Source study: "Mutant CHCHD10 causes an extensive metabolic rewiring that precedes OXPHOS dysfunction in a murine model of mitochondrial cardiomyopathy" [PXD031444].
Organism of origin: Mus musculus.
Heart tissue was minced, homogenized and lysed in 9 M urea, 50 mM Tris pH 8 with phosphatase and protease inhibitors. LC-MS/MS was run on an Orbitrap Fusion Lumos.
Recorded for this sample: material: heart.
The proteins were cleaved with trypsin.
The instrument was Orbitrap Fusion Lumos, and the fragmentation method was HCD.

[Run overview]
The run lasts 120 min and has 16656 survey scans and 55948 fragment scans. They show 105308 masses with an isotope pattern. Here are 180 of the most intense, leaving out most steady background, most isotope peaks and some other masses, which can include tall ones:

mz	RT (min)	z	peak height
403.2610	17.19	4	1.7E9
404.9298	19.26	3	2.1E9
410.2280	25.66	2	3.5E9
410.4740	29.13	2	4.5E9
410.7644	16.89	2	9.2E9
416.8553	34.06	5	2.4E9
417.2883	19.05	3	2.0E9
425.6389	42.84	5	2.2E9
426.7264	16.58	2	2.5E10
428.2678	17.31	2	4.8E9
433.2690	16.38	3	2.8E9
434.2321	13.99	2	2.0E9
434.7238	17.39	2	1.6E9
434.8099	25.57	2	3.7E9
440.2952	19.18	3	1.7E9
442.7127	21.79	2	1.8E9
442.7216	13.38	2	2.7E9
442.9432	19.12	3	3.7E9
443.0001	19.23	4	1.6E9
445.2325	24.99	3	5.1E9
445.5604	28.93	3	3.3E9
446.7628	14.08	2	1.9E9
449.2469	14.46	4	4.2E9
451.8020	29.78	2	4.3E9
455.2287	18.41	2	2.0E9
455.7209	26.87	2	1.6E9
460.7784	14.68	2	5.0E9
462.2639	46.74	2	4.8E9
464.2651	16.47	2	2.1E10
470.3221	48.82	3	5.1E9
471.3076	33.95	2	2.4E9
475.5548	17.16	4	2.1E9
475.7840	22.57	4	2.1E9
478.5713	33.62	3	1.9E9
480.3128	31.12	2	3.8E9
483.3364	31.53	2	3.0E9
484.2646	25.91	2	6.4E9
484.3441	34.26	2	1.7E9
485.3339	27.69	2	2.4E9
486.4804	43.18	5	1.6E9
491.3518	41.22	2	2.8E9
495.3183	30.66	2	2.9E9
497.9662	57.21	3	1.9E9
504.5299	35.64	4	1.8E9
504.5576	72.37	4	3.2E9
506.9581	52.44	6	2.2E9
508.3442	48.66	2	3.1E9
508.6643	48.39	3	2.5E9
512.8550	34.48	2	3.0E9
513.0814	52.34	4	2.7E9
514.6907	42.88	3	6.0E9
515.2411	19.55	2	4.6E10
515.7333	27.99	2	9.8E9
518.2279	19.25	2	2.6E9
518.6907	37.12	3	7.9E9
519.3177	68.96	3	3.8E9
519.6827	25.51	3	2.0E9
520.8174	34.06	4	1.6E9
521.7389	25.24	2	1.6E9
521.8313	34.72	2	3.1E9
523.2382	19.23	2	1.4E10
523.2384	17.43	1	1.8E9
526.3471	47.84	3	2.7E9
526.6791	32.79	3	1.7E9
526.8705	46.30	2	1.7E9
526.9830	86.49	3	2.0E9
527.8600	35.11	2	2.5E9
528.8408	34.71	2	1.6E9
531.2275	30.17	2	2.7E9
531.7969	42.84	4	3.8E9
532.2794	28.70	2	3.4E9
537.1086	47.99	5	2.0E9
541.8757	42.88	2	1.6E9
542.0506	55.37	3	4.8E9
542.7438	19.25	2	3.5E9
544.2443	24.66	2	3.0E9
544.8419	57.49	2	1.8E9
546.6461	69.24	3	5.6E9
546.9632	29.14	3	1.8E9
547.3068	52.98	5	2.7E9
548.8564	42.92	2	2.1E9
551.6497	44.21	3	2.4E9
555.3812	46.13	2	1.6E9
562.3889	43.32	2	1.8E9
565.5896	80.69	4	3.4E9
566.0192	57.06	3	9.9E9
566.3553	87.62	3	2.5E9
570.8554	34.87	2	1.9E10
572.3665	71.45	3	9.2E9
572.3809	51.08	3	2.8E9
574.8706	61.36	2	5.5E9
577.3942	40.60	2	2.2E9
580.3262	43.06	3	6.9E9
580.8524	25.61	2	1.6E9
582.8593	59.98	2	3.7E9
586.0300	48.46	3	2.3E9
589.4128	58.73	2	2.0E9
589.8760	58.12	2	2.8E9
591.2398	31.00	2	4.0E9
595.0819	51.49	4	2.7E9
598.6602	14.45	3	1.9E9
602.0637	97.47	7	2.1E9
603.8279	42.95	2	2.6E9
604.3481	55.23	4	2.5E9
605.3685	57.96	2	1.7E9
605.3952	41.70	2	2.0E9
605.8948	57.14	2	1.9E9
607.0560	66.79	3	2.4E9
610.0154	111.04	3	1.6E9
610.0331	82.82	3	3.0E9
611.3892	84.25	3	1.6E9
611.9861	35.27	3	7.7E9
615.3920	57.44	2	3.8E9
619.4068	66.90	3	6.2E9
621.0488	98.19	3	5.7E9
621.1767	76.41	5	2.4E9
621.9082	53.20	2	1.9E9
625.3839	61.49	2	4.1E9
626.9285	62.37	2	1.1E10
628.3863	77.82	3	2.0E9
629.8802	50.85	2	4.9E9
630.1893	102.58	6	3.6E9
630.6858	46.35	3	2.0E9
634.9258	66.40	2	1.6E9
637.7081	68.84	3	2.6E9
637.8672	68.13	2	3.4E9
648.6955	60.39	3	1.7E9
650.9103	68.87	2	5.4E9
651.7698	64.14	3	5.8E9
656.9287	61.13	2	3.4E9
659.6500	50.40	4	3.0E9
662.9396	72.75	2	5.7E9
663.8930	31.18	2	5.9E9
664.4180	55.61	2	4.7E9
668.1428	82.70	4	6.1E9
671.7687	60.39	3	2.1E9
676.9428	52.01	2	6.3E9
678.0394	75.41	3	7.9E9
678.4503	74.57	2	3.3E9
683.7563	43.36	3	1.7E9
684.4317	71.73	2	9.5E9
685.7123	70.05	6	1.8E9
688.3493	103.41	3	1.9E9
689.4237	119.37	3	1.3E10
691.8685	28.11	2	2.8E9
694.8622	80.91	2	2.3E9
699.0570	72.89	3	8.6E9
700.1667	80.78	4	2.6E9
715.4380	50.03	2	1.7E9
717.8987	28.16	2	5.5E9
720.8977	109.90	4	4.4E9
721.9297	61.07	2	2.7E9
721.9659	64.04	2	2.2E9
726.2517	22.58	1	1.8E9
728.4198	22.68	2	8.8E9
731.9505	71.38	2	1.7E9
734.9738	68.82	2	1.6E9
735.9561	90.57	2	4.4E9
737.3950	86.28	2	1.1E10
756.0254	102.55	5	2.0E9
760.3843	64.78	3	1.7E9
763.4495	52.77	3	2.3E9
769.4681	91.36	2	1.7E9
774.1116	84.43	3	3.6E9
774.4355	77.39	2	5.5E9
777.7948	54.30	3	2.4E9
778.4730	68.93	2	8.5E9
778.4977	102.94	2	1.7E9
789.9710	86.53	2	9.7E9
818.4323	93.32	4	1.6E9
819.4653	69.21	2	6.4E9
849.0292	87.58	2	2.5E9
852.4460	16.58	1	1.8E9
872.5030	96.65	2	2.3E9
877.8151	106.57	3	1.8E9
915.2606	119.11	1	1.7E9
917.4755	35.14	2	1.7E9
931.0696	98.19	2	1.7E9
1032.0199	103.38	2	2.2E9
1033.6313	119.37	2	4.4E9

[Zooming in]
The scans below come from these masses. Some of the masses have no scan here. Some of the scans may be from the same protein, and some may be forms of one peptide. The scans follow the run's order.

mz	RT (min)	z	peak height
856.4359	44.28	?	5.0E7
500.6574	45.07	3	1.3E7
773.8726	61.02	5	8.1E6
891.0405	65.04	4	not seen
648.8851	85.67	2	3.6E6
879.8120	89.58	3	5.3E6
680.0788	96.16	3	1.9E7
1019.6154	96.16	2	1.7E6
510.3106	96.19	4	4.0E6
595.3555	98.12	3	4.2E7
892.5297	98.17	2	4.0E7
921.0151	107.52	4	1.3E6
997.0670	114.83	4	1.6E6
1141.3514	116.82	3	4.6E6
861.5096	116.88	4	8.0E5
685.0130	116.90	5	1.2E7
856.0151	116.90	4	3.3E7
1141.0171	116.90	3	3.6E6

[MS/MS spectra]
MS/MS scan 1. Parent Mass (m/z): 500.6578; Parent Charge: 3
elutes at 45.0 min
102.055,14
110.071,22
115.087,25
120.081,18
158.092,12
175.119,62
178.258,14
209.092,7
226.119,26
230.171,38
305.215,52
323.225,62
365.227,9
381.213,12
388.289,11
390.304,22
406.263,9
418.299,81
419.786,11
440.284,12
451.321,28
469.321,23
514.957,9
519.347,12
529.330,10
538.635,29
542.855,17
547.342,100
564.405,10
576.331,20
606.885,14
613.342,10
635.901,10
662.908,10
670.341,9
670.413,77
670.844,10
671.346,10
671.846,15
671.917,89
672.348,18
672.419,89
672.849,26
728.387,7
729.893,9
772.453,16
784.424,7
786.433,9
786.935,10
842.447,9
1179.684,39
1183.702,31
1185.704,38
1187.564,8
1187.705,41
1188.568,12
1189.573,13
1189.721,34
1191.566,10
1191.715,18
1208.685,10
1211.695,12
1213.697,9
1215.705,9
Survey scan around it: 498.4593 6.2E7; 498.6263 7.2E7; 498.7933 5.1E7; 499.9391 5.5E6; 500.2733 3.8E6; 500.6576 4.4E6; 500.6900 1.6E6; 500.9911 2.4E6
Best match: [+304.2071]-TK[+304.2071]VFQLR (90%)
Peak labels: y1+ (175.119), cleaved tag (305.215), b3++ (469.321), immonium F (120.081), b4++ (542.855), b5++ (606.885), y1-NH3+ (158.092), b2++ (419.786), b1+ (406.263)

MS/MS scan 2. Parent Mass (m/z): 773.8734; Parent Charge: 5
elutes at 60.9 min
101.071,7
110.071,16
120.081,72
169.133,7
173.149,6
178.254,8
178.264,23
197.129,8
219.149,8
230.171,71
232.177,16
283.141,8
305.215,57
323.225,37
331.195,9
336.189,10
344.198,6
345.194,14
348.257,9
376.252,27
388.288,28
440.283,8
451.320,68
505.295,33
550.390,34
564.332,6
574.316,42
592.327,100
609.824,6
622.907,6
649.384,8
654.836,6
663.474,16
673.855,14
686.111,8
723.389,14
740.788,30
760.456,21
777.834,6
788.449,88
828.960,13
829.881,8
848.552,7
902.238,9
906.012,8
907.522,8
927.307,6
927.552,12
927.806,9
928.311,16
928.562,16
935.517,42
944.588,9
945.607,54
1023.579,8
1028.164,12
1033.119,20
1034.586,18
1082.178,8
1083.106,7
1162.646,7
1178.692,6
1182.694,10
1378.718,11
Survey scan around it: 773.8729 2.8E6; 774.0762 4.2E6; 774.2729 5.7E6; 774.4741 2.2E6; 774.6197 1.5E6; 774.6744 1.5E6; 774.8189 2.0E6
Best match: [+304.2071]-AESPVFVQTDK[+304.2071]PIYK[+304.2071]PGQIVK[+304.2071]FR isolated at M+1 (85%) or something else (15%)
Peak labels: b3+ (592.327), b5+ (788.449), immonium F (120.081), cleaved tag (305.215), b3-H2O+ (574.316), b6+ (935.517), b2+ (505.295), b1+ (376.252), a5+ (760.456), b7+ (1034.586), b10+ (1378.718), a1+ (348.257), int. PGQ (283.141), a6+ (907.522), b11++ (906.012), int. TDK[+304.2071] (649.384), immonium Q (101.071), b8+ (1162.646), a3+ (564.332), int. PVF (344.198)

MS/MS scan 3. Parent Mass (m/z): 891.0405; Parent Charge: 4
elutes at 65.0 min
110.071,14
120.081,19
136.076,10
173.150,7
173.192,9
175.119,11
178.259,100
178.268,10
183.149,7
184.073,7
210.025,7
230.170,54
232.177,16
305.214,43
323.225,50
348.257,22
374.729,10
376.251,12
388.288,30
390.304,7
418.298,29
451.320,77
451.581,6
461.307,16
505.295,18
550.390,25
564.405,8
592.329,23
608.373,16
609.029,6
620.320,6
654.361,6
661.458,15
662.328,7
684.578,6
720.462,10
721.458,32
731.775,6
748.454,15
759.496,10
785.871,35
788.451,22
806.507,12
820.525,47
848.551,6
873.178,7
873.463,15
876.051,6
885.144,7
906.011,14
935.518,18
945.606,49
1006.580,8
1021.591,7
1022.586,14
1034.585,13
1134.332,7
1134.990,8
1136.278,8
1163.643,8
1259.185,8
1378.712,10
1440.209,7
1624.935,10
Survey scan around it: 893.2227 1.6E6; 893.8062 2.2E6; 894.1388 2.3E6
Best match: [+304.2071]-AESPVFVQTDK[+304.2071]PIYK[+304.2071]PGQIVK[+304.2071] (99%)
Peak labels: y1+ (451.320), y6+ (945.606), cleaved tag (305.214), y2+ (550.390), b3+ (592.329), b5+ (788.451), a1+ (348.257), immonium F (120.081), b6+ (935.518), b2+ (505.295), b11++ (906.011), b7+ (1034.585), b1+ (376.251), int. K[+304.2071]PIY (806.507), b10+ (1378.712), immonium Y (136.076), y10++ (876.051), y5+ (848.551)

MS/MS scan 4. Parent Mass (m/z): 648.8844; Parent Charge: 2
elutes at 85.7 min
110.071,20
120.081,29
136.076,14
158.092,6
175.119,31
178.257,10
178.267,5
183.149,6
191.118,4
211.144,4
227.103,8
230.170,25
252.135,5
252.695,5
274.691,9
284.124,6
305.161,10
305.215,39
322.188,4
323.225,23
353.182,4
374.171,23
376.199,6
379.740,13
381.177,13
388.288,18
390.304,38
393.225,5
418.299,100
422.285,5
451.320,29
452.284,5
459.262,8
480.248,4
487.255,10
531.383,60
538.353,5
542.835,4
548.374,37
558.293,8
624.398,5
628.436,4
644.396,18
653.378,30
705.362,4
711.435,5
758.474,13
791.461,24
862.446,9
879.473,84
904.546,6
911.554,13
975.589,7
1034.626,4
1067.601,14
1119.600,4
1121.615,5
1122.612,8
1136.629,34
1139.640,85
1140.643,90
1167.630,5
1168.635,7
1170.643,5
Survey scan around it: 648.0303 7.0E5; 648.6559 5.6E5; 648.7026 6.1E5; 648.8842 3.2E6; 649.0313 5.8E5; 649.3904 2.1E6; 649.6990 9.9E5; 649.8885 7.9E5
Best match: [+304.2071]-IPEFIAFR (99%)
Peak labels: b1+ (418.299), y7+ (879.473), cleaved tag (305.215), a1+ (390.304), y1+ (175.119), y5+ (653.378), immonium F (120.081), b4+ (791.461), int. PEF (374.171), b3+ (644.396), int. PEFI (487.255), y2-NH3+ (305.161), y7-NH3+ (862.446), int. PEFIA (558.293), b6+ (975.589), y3-NH3+ (376.199), y1-NH3+ (158.092), b5+ (904.546), y3+ (393.225), y2+ (322.188), int. PEFIAF (705.362)

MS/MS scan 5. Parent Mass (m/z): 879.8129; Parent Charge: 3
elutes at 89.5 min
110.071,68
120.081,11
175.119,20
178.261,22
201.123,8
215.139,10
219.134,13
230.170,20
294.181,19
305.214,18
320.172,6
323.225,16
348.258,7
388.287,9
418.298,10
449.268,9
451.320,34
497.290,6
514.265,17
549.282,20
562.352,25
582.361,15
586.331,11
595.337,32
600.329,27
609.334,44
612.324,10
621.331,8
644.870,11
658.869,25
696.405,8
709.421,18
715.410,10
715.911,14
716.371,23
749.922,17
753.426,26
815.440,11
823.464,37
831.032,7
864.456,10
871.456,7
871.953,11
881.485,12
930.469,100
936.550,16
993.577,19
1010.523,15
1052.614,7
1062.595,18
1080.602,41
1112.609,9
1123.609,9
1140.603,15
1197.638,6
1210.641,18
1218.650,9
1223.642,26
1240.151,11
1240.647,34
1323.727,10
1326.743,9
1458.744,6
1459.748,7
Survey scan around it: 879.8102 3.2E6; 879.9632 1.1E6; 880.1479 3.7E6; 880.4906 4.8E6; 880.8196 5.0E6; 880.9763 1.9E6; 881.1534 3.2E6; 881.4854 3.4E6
Best match: [+304.2071]-GSIFNLGSH[+15.9949]VLS[-18.0106]LEQGNMK[+304.2071] (90%)
Peak labels: immonium H (110.071), b8+ (1080.602), b5+ (823.464), y1+ (451.320), y4+ (753.426), b3+ (562.352), b7+ (993.577), b4+ (709.421), b8-H2O+ (1062.595), cleaved tag (305.214), b6+ (936.550), y2+ (582.361), y6+ (1010.523), y5+ (881.485), immonium F (120.081), y5-NH3+ (864.456), b2+ (449.268), y7+ (1123.609), y3+ (696.405), a8+ (1052.614)

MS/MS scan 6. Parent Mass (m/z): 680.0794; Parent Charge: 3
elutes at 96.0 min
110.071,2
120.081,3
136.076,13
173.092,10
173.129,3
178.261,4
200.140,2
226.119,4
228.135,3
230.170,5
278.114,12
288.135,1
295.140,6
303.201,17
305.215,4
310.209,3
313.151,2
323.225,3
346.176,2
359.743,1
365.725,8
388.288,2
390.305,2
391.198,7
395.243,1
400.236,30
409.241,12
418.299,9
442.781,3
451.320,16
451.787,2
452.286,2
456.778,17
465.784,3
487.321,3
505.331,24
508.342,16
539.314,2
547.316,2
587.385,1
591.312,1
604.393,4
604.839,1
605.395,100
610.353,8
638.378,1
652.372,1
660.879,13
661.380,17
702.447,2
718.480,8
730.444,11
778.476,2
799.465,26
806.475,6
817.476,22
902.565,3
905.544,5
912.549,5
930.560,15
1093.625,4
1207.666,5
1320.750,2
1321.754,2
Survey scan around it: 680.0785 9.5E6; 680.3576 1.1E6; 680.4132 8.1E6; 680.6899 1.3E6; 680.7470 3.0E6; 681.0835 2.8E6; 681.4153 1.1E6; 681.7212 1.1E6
Best match: [+304.2071]-LSPQSIYNLLPGK[+304.2071] (99%)
Peak labels: y3+ (605.395), b5-H2O+ (799.465), b2+ (505.331), b5+ (817.476), y3++ (303.201), y2+ (508.342), y1+ (451.320), b6+ (930.560), immonium Y (136.076), int. YN (278.114), b4+ (730.444), b1+ (418.299), y4+ (718.480), int. IYN (391.198), int. SPQ-H2O (295.140), b6-H2O+ (912.549), b8+ (1207.666), cleaved tag (305.215), b7+ (1093.625), int. PQ (226.119), a6+ (902.565), b2-H2O+ (487.321), int. NL (228.135), int. NL-CO (200.140), b9+ 13C (1321.754), int. SPQ (313.151), b9+ (1320.750), a1+ (390.305), a4+ (702.447), y3-H2O+ (587.385), y4++ (359.743)

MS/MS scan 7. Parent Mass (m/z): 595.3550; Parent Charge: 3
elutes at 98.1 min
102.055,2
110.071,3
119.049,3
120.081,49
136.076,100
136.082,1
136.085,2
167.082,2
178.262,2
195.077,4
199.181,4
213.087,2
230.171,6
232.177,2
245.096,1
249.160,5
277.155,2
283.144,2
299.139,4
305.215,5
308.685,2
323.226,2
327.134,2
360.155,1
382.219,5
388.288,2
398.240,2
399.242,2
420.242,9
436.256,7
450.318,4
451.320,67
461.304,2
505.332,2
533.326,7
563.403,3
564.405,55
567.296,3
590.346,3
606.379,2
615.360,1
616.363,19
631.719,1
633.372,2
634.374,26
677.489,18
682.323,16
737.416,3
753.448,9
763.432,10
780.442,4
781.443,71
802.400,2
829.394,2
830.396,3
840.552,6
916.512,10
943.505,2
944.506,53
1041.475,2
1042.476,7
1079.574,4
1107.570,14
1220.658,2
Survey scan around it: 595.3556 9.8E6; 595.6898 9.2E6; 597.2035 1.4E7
Best match: [+304.2071]-DLTFYYLIK[+304.2071] (99%)
Peak labels: immonium Y (136.076), b4+ (781.443), y1+ (451.320), y2+ (564.405), b5+ (944.506), immonium F (120.081), b3+ (634.374), b3-H2O+ (616.363), y3+ (677.489), b6+ (1107.570), b4-H2O+ (763.432), a5+ (916.512), a4+ (753.448), b1+ (420.242), b2+ (533.326), y4+ (840.552), int. YL-CO (249.160), cleaved tag (305.215), int. YY-CO (299.139), a6+ (1079.574), int. YY (327.134), int. YL (277.155), b7+ (1220.658), a2+ (505.332), a3+ (606.379)

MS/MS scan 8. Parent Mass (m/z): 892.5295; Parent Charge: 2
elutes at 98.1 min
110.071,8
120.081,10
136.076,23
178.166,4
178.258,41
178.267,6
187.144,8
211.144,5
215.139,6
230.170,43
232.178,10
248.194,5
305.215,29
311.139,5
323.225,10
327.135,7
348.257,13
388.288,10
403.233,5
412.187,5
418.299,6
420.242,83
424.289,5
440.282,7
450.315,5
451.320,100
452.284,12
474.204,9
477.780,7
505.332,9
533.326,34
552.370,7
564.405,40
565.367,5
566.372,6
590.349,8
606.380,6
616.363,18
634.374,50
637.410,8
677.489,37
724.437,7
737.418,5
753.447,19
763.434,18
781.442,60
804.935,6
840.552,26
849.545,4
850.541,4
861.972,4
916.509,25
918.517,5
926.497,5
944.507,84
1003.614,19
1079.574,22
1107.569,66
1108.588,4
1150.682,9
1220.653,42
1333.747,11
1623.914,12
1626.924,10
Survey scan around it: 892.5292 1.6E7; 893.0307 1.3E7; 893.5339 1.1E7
The same neutral mass as scan 7, in a different charge state and at about the same time. The peaks in common include scan 7's b4+, b5+, b6+, b7+, y1+, y2+, y3+ and y4+.
Best match: [+304.2071]-DLTFYYLIK[+304.2071] (99%)
Peak labels: y1+ (451.320), b5+ (944.507), b1+ (420.242), b6+ (1107.569), b4+ (781.442), b3+ (634.374), b7+ (1220.653), y2+ (564.405), y3+ (677.489), b2+ (533.326), cleaved tag (305.215), y4+ (840.552), a5+ (916.509), immonium Y (136.076), a6+ (1079.574), y5+ (1003.614), a4+ (753.447), b3-H2O+ (616.363), b4-H2O+ (763.434), b8+ (1333.747), immonium F (120.081), int. FYY (474.204), a2+ (505.332), y6+ (1150.682), int. LT-CO (187.144), int. YY (327.135), a3+ (606.380), int. LT (215.139), int. FY (311.139), int. TFY (412.187), b5-H2O+ (926.497)

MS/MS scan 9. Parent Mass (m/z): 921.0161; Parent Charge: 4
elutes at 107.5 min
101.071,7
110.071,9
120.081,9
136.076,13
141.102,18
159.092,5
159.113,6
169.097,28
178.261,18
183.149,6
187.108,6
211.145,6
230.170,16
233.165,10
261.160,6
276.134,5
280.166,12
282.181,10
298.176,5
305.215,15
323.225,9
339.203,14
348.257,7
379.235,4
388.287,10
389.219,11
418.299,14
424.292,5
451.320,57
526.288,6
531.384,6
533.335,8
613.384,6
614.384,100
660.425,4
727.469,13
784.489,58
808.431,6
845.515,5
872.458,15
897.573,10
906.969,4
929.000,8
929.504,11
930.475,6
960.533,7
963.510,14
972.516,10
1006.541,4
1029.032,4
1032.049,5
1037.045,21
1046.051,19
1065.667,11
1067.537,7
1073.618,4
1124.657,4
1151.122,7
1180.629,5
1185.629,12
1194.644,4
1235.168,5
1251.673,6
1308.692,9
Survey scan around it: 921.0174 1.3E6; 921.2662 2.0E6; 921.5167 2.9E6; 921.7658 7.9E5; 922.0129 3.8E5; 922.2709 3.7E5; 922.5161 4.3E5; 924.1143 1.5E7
Best match: IFQWQNIHLAGGLHQLSFPLSVEPALGIYK[+304.2071] (99%)
Peak labels: y2+ (614.384), y4+ (784.489), y1+ (451.320), int. PA (169.097), b18-H2O++ (1037.045), b18++ (1046.051), int. PA-CO (141.102), b15++ (872.458), cleaved tag (305.215), b17-H2O++ (963.510), int. PALG (339.203), immonium Y (136.076), y3+ (727.469), int. PLS-H2O (280.166), b21-H2O++ (1185.629), b16++ 13C (929.504), y7+ (1065.667), b3+ (389.219), b17++ (972.516), int. PAL (282.181), a2+ (233.165), y5+ (897.573), immonium H (110.071), immonium F (120.081), b11+ (1308.692), b16++ (929.000), y7++ (533.335), b8+ (1067.537), immonium Q (101.071), b20++ (1151.122), int. PL-CO (183.149), b14++ (808.431), int. PL (211.145), b10+ (1251.673), int. SV-CO (159.113), int. PLSVE (526.288), b2+ (261.160), int. SV (187.108), immonium W (159.092), b22-H2O++ (1235.168), b9+ (1180.629), int. PLS (298.176), int. FQ (276.134), b21++ (1194.644)

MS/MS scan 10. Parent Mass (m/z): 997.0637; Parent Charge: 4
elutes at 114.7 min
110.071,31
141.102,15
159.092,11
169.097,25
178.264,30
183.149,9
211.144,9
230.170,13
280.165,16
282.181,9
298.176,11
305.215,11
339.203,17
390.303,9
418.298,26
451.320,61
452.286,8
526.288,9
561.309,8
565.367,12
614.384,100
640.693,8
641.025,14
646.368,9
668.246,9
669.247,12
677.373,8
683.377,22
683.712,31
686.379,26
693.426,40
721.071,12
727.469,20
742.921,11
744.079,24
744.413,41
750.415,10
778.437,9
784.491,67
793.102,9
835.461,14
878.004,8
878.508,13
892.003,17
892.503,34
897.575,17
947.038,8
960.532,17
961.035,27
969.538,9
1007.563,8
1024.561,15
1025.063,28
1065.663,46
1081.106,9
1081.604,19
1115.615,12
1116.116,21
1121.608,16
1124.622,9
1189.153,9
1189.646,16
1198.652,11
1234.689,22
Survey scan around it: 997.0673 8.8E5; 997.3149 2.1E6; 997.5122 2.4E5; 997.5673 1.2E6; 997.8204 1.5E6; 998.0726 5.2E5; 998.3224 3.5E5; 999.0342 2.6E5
Relative to scan 9, this peptide measures about 304.19 Da heavier. Shared peaks include that scan's y1+, y2+, y3+, y4+, y5+ and y7+. Shifted by that mass, divided by the ion's charge: that scan's b14++ to 960.532, b15++ to 1024.561, b16++ to 1081.106, b17++ to 1124.622.
Best match: [+304.2071]-IFQWQNIHLAGGLHQLSFPLSVEPALGIYK[+304.2071] (99%)
Peak labels: y2+ (614.384), y4+ (784.491), y1+ (451.320), y7+ (1065.663), b3+ (693.426), b13++ 13C (892.503), immonium H (110.071), b15+++ 13C (683.712), b15++ 13C (1025.063), b14++ 13C (961.035), b1+ (418.298), b8++ (686.379), int. PA (169.097), b15+++ (683.377), b7+ (1234.689), b17-NH3++ (1116.116), y3+ (727.469), b16++ 13C (1081.604), b14++ (960.532), y5+ (897.575), b13++ (892.003), int. PALG (339.203), b18-NH3++ (1189.646), b6+ (1121.608), int. PLS-H2O (280.165), int. PA-CO (141.102), b15++ (1024.561), b14+++ 13C (641.025), b12++ (835.461), b17-H2O++ (1115.615), b2+ (565.367), b16+++ (721.071), cleaved tag (305.215), immonium W (159.092), b9++ (742.921), int. PLS (298.176), b18-H2O++ (1189.153), b10++ (778.437), int. PL (211.144), b17++ (1124.622), b16++ (1081.106), int. PAL (282.181), int. PL-CO (183.149), a1+ (390.303), int. PLSVE (526.288), b14+++ (640.693), b5+ (1007.563), b8-H2O++ (677.373), int. PALGI (452.286)

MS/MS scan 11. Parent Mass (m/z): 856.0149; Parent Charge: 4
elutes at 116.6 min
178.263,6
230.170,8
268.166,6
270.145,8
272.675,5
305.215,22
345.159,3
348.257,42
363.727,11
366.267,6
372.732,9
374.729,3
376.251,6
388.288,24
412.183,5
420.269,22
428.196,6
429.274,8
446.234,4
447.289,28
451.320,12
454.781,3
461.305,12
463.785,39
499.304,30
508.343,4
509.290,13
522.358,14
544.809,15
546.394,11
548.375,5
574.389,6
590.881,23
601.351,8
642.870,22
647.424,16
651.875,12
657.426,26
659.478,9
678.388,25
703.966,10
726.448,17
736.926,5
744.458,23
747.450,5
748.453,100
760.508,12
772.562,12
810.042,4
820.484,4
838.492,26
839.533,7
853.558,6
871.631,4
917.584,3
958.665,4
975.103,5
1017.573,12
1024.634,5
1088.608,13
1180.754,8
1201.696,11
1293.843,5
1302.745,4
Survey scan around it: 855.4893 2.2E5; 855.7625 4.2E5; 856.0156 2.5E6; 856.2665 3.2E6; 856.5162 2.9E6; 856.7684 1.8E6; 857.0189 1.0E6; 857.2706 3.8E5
Best match: [+304.2071]-AAPLSLC[+57.0215]ALTAVDQSVLLLK[+304.2071]PEAK[+304.2071] (99%)
Peak labels: y4+ (748.453), a1+ (348.257), b2+ (447.289), b4+ (657.426), b5+ (744.458), y5++ (590.881), cleaved tag (305.215), b5-H2O+ (726.448), y6++ (647.424), y2+ (522.358), b8+ (1088.608), y1+ (451.320), y8++ (760.508), b7+ (1017.573), int. LLLK[+304.2071] (772.562), int. LK[+304.2071] (546.394), b9+ (1201.696), y7++ (703.966), int. LLK[+304.2071] (659.478), b2-H2O+ (429.274), y5+ (1180.754), b6-H2O+ (839.533), b1+ (376.251), y10++ (853.558), y6+ (1293.843), y13++ (1024.634), y12++ (975.103), y9++ (810.042), b10+ (1302.745), y11++ (917.584), int. LC[+57.0215]A (345.159), y4++ (374.729)

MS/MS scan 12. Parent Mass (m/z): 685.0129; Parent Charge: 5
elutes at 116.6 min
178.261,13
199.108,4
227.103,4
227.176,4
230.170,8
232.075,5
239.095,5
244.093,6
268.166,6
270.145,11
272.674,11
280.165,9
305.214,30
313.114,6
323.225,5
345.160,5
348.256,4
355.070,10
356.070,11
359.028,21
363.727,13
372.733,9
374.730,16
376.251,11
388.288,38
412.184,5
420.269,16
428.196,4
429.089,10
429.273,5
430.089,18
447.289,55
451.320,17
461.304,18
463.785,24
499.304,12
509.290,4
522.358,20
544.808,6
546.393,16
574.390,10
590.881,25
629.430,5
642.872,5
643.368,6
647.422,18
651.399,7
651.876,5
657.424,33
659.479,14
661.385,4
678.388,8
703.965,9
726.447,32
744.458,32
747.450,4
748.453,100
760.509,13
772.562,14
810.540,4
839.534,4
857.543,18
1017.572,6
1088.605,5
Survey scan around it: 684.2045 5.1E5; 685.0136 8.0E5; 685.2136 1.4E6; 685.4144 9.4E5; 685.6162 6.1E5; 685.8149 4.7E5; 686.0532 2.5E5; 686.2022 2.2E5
Same neutral mass as scan 11, in a different charge state and at about the same time. Recurring here: scan 11's y1+, y2+, y4+, y4++, y5++, y6++, y7++ and y8++.
Best match: [+304.2071]-AAPLSLC[+57.0215]ALTAVDQSVLLLK[+304.2071]PEAK[+304.2071] (99%)
Peak labels: y4+ (748.453), b2+ (447.289), b4+ (657.424), b5+ (744.458), b5-H2O+ (726.447), cleaved tag (305.214), y5++ (590.881), y2+ (522.358), b6+ (857.543), y6++ (647.422), y1+ (451.320), y4++ (374.730), int. LK[+304.2071] (546.393), int. LLLK[+304.2071] (772.562), int. LLK[+304.2071] (659.479), y8++ (760.509), b1+ (376.251), y7++ (703.965), y3+ (651.399), int. DQ (244.093), b7+ (1017.572), int. C[+57.0215]A (232.075), b8+ (1088.605), int. LC[+57.0215]A (345.160), a4+ (629.430), b6-H2O+ (839.534), int. PE (227.103), a1+ (348.256), int. LL (227.176), int. PE-CO (199.108)

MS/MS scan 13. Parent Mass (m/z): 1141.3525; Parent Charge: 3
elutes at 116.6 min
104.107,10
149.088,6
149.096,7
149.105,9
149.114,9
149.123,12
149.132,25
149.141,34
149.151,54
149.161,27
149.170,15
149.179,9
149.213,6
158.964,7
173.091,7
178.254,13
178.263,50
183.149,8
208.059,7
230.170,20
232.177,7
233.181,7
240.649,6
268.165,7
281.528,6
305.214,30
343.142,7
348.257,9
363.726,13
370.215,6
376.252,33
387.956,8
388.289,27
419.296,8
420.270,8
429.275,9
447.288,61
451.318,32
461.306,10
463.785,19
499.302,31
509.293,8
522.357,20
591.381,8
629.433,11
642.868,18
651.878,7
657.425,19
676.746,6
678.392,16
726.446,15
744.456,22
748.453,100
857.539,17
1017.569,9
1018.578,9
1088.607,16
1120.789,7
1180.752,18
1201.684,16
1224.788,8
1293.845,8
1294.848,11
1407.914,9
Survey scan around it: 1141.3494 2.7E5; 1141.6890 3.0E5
Best match: [+304.2071]-AAPLSLC[+57.0215]ALTAVDQSVLLLK[+304.2071]PEAK[+304.2071] isolated at M+1 (98%)
Peak labels: y4+ (748.453), b2+ (447.288), b1+ (376.252), y1+ (451.318), cleaved tag (305.214), b5+ (744.456), y2+ (522.357), b4+ (657.425), y5+ (1180.752), b6+ (857.539), b8+ (1088.607), b9+ (1201.684), b5-H2O+ (726.446), a4+ (629.433), y6+ 13C (1294.848), a1+ (348.257), b7+ 13C (1018.578), b7+ (1017.569), b2-H2O+ (429.275), y6+ (1293.845), a2+ (419.296)

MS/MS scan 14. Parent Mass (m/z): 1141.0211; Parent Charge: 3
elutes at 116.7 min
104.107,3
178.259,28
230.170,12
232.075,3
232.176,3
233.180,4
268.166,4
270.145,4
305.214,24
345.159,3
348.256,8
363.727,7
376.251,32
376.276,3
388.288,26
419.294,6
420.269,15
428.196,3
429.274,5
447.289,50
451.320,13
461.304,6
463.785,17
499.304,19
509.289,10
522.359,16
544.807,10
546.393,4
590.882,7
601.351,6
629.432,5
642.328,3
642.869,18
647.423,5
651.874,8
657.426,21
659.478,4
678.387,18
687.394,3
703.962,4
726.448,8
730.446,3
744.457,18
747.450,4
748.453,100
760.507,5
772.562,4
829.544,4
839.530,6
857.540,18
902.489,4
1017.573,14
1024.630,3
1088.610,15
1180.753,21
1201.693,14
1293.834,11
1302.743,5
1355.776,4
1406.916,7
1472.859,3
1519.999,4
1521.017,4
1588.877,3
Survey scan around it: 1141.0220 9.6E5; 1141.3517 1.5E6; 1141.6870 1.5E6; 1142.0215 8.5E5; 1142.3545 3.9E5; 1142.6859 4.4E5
The same neutral mass as scan 11, at another charge and at about the same time. Recurring here: scan 11's y4+, y5+, y5++, y6+, y6++, y7++, y8++ and y13++.
Best match: [+304.2071]-AAPLSLC[+57.0215]ALTAVDQSVLLLK[+304.2071]PEAK[+304.2071] (99%)
Peak labels: y4+ (748.453), b2+ (447.289), b1+ (376.251), cleaved tag (305.214), b4+ (657.426), y5+ (1180.753), b6+ (857.540), b5+ (744.457), y2+ (522.359), b8+ (1088.610), b7+ (1017.573), b9+ (1201.693), y1+ (451.320), y6+ (1293.834), b5-H2O+ (726.448), a1+ (348.256), y7+ (1406.916), y5++ (590.882), a2+ (419.294), b6-H2O+ (839.530), b2-H2O+ (429.274), a4+ (629.432), y6++ (647.423), y8++ (760.507), b10+ (1302.743), y7++ (703.962), a6+ (829.544), y8+ (1519.999), b11-H2O+ (1355.776), int. LLK[+304.2071] (659.478), int. LLLK[+304.2071] (772.562), int. LK[+304.2071] (546.393), int. LC[+57.0215]A (345.159), int. PLSLC[+57.0215]A (642.328), b12+ (1472.859), y4-H2O+ (730.446), int. C[+57.0215]A (232.075), y13++ (1024.630)

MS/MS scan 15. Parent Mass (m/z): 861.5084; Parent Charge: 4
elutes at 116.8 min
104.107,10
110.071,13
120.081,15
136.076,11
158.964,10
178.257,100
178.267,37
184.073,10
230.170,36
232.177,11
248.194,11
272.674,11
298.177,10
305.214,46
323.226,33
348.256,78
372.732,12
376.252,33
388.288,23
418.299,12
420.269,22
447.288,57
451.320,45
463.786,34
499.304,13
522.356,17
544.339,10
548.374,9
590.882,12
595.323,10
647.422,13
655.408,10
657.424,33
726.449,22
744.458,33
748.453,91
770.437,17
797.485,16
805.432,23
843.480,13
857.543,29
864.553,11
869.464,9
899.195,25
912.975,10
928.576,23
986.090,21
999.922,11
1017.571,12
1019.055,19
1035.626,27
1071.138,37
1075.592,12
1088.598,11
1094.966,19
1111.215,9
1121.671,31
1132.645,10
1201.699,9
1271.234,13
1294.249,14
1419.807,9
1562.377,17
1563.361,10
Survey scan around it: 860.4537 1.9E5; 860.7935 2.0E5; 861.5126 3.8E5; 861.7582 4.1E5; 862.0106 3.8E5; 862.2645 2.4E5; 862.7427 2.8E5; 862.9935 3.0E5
Best match: no confident match

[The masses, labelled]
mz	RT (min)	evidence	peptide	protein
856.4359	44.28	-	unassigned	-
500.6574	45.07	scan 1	[+304.2071]-TK[+304.2071]VFQLR	Pzp
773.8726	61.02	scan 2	[+304.2071]-AESPVFVQTDK[+304.2071]PIYK[+304.2071]PGQIVK[+304.2071]FR isolated at M+1	Pzp
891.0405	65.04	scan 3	[+304.2071]-AESPVFVQTDK[+304.2071]PIYK[+304.2071]PGQIVK[+304.2071]	Pzp
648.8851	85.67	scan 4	[+304.2071]-IPEFIAFR	Naa25
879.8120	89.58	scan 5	[+304.2071]-GSIFNLGSH[+15.9949]VLS[-18.0106]LEQGNMK[+304.2071]	Pzp
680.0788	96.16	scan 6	[+304.2071]-LSPQSIYNLLPGK[+304.2071]	Pzp
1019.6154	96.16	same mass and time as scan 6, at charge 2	[+304.2071]-LSPQSIYNLLPGK[+304.2071]	Pzp
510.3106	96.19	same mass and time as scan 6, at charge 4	[+304.2071]-LSPQSIYNLLPGK[+304.2071]	Pzp
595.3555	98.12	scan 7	[+304.2071]-DLTFYYLIK[+304.2071]	Pzp
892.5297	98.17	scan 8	[+304.2071]-DLTFYYLIK[+304.2071]	Pzp
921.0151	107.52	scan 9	IFQWQNIHLAGGLHQLSFPLSVEPALGIYK[+304.2071]	Pzp
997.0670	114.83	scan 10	[+304.2071]-IFQWQNIHLAGGLHQLSFPLSVEPALGIYK[+304.2071]	Pzp
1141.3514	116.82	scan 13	[+304.2071]-AAPLSLC[+57.0215]ALTAVDQSVLLLK[+304.2071]PEAK[+304.2071] isolated at M+1	Pzp
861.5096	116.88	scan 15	unassigned	-
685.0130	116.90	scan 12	[+304.2071]-AAPLSLC[+57.0215]ALTAVDQSVLLLK[+304.2071]PEAK[+304.2071]	Pzp
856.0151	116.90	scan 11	[+304.2071]-AAPLSLC[+57.0215]ALTAVDQSVLLLK[+304.2071]PEAK[+304.2071]	Pzp
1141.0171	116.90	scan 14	[+304.2071]-AAPLSLC[+57.0215]ALTAVDQSVLLLK[+304.2071]PEAK[+304.2071]	Pzp

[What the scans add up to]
- Scans 1, 2, 3, 5, 6, 7, 8, 9, 10, 11, 12, 13 and 14: 8 peptides of Pregnancy zone protein (Pzp, Q61838). These scans cover residues 123-145, 173-202, 305-311, 491-499, 502-520 and 588-624 of its 1495 residues.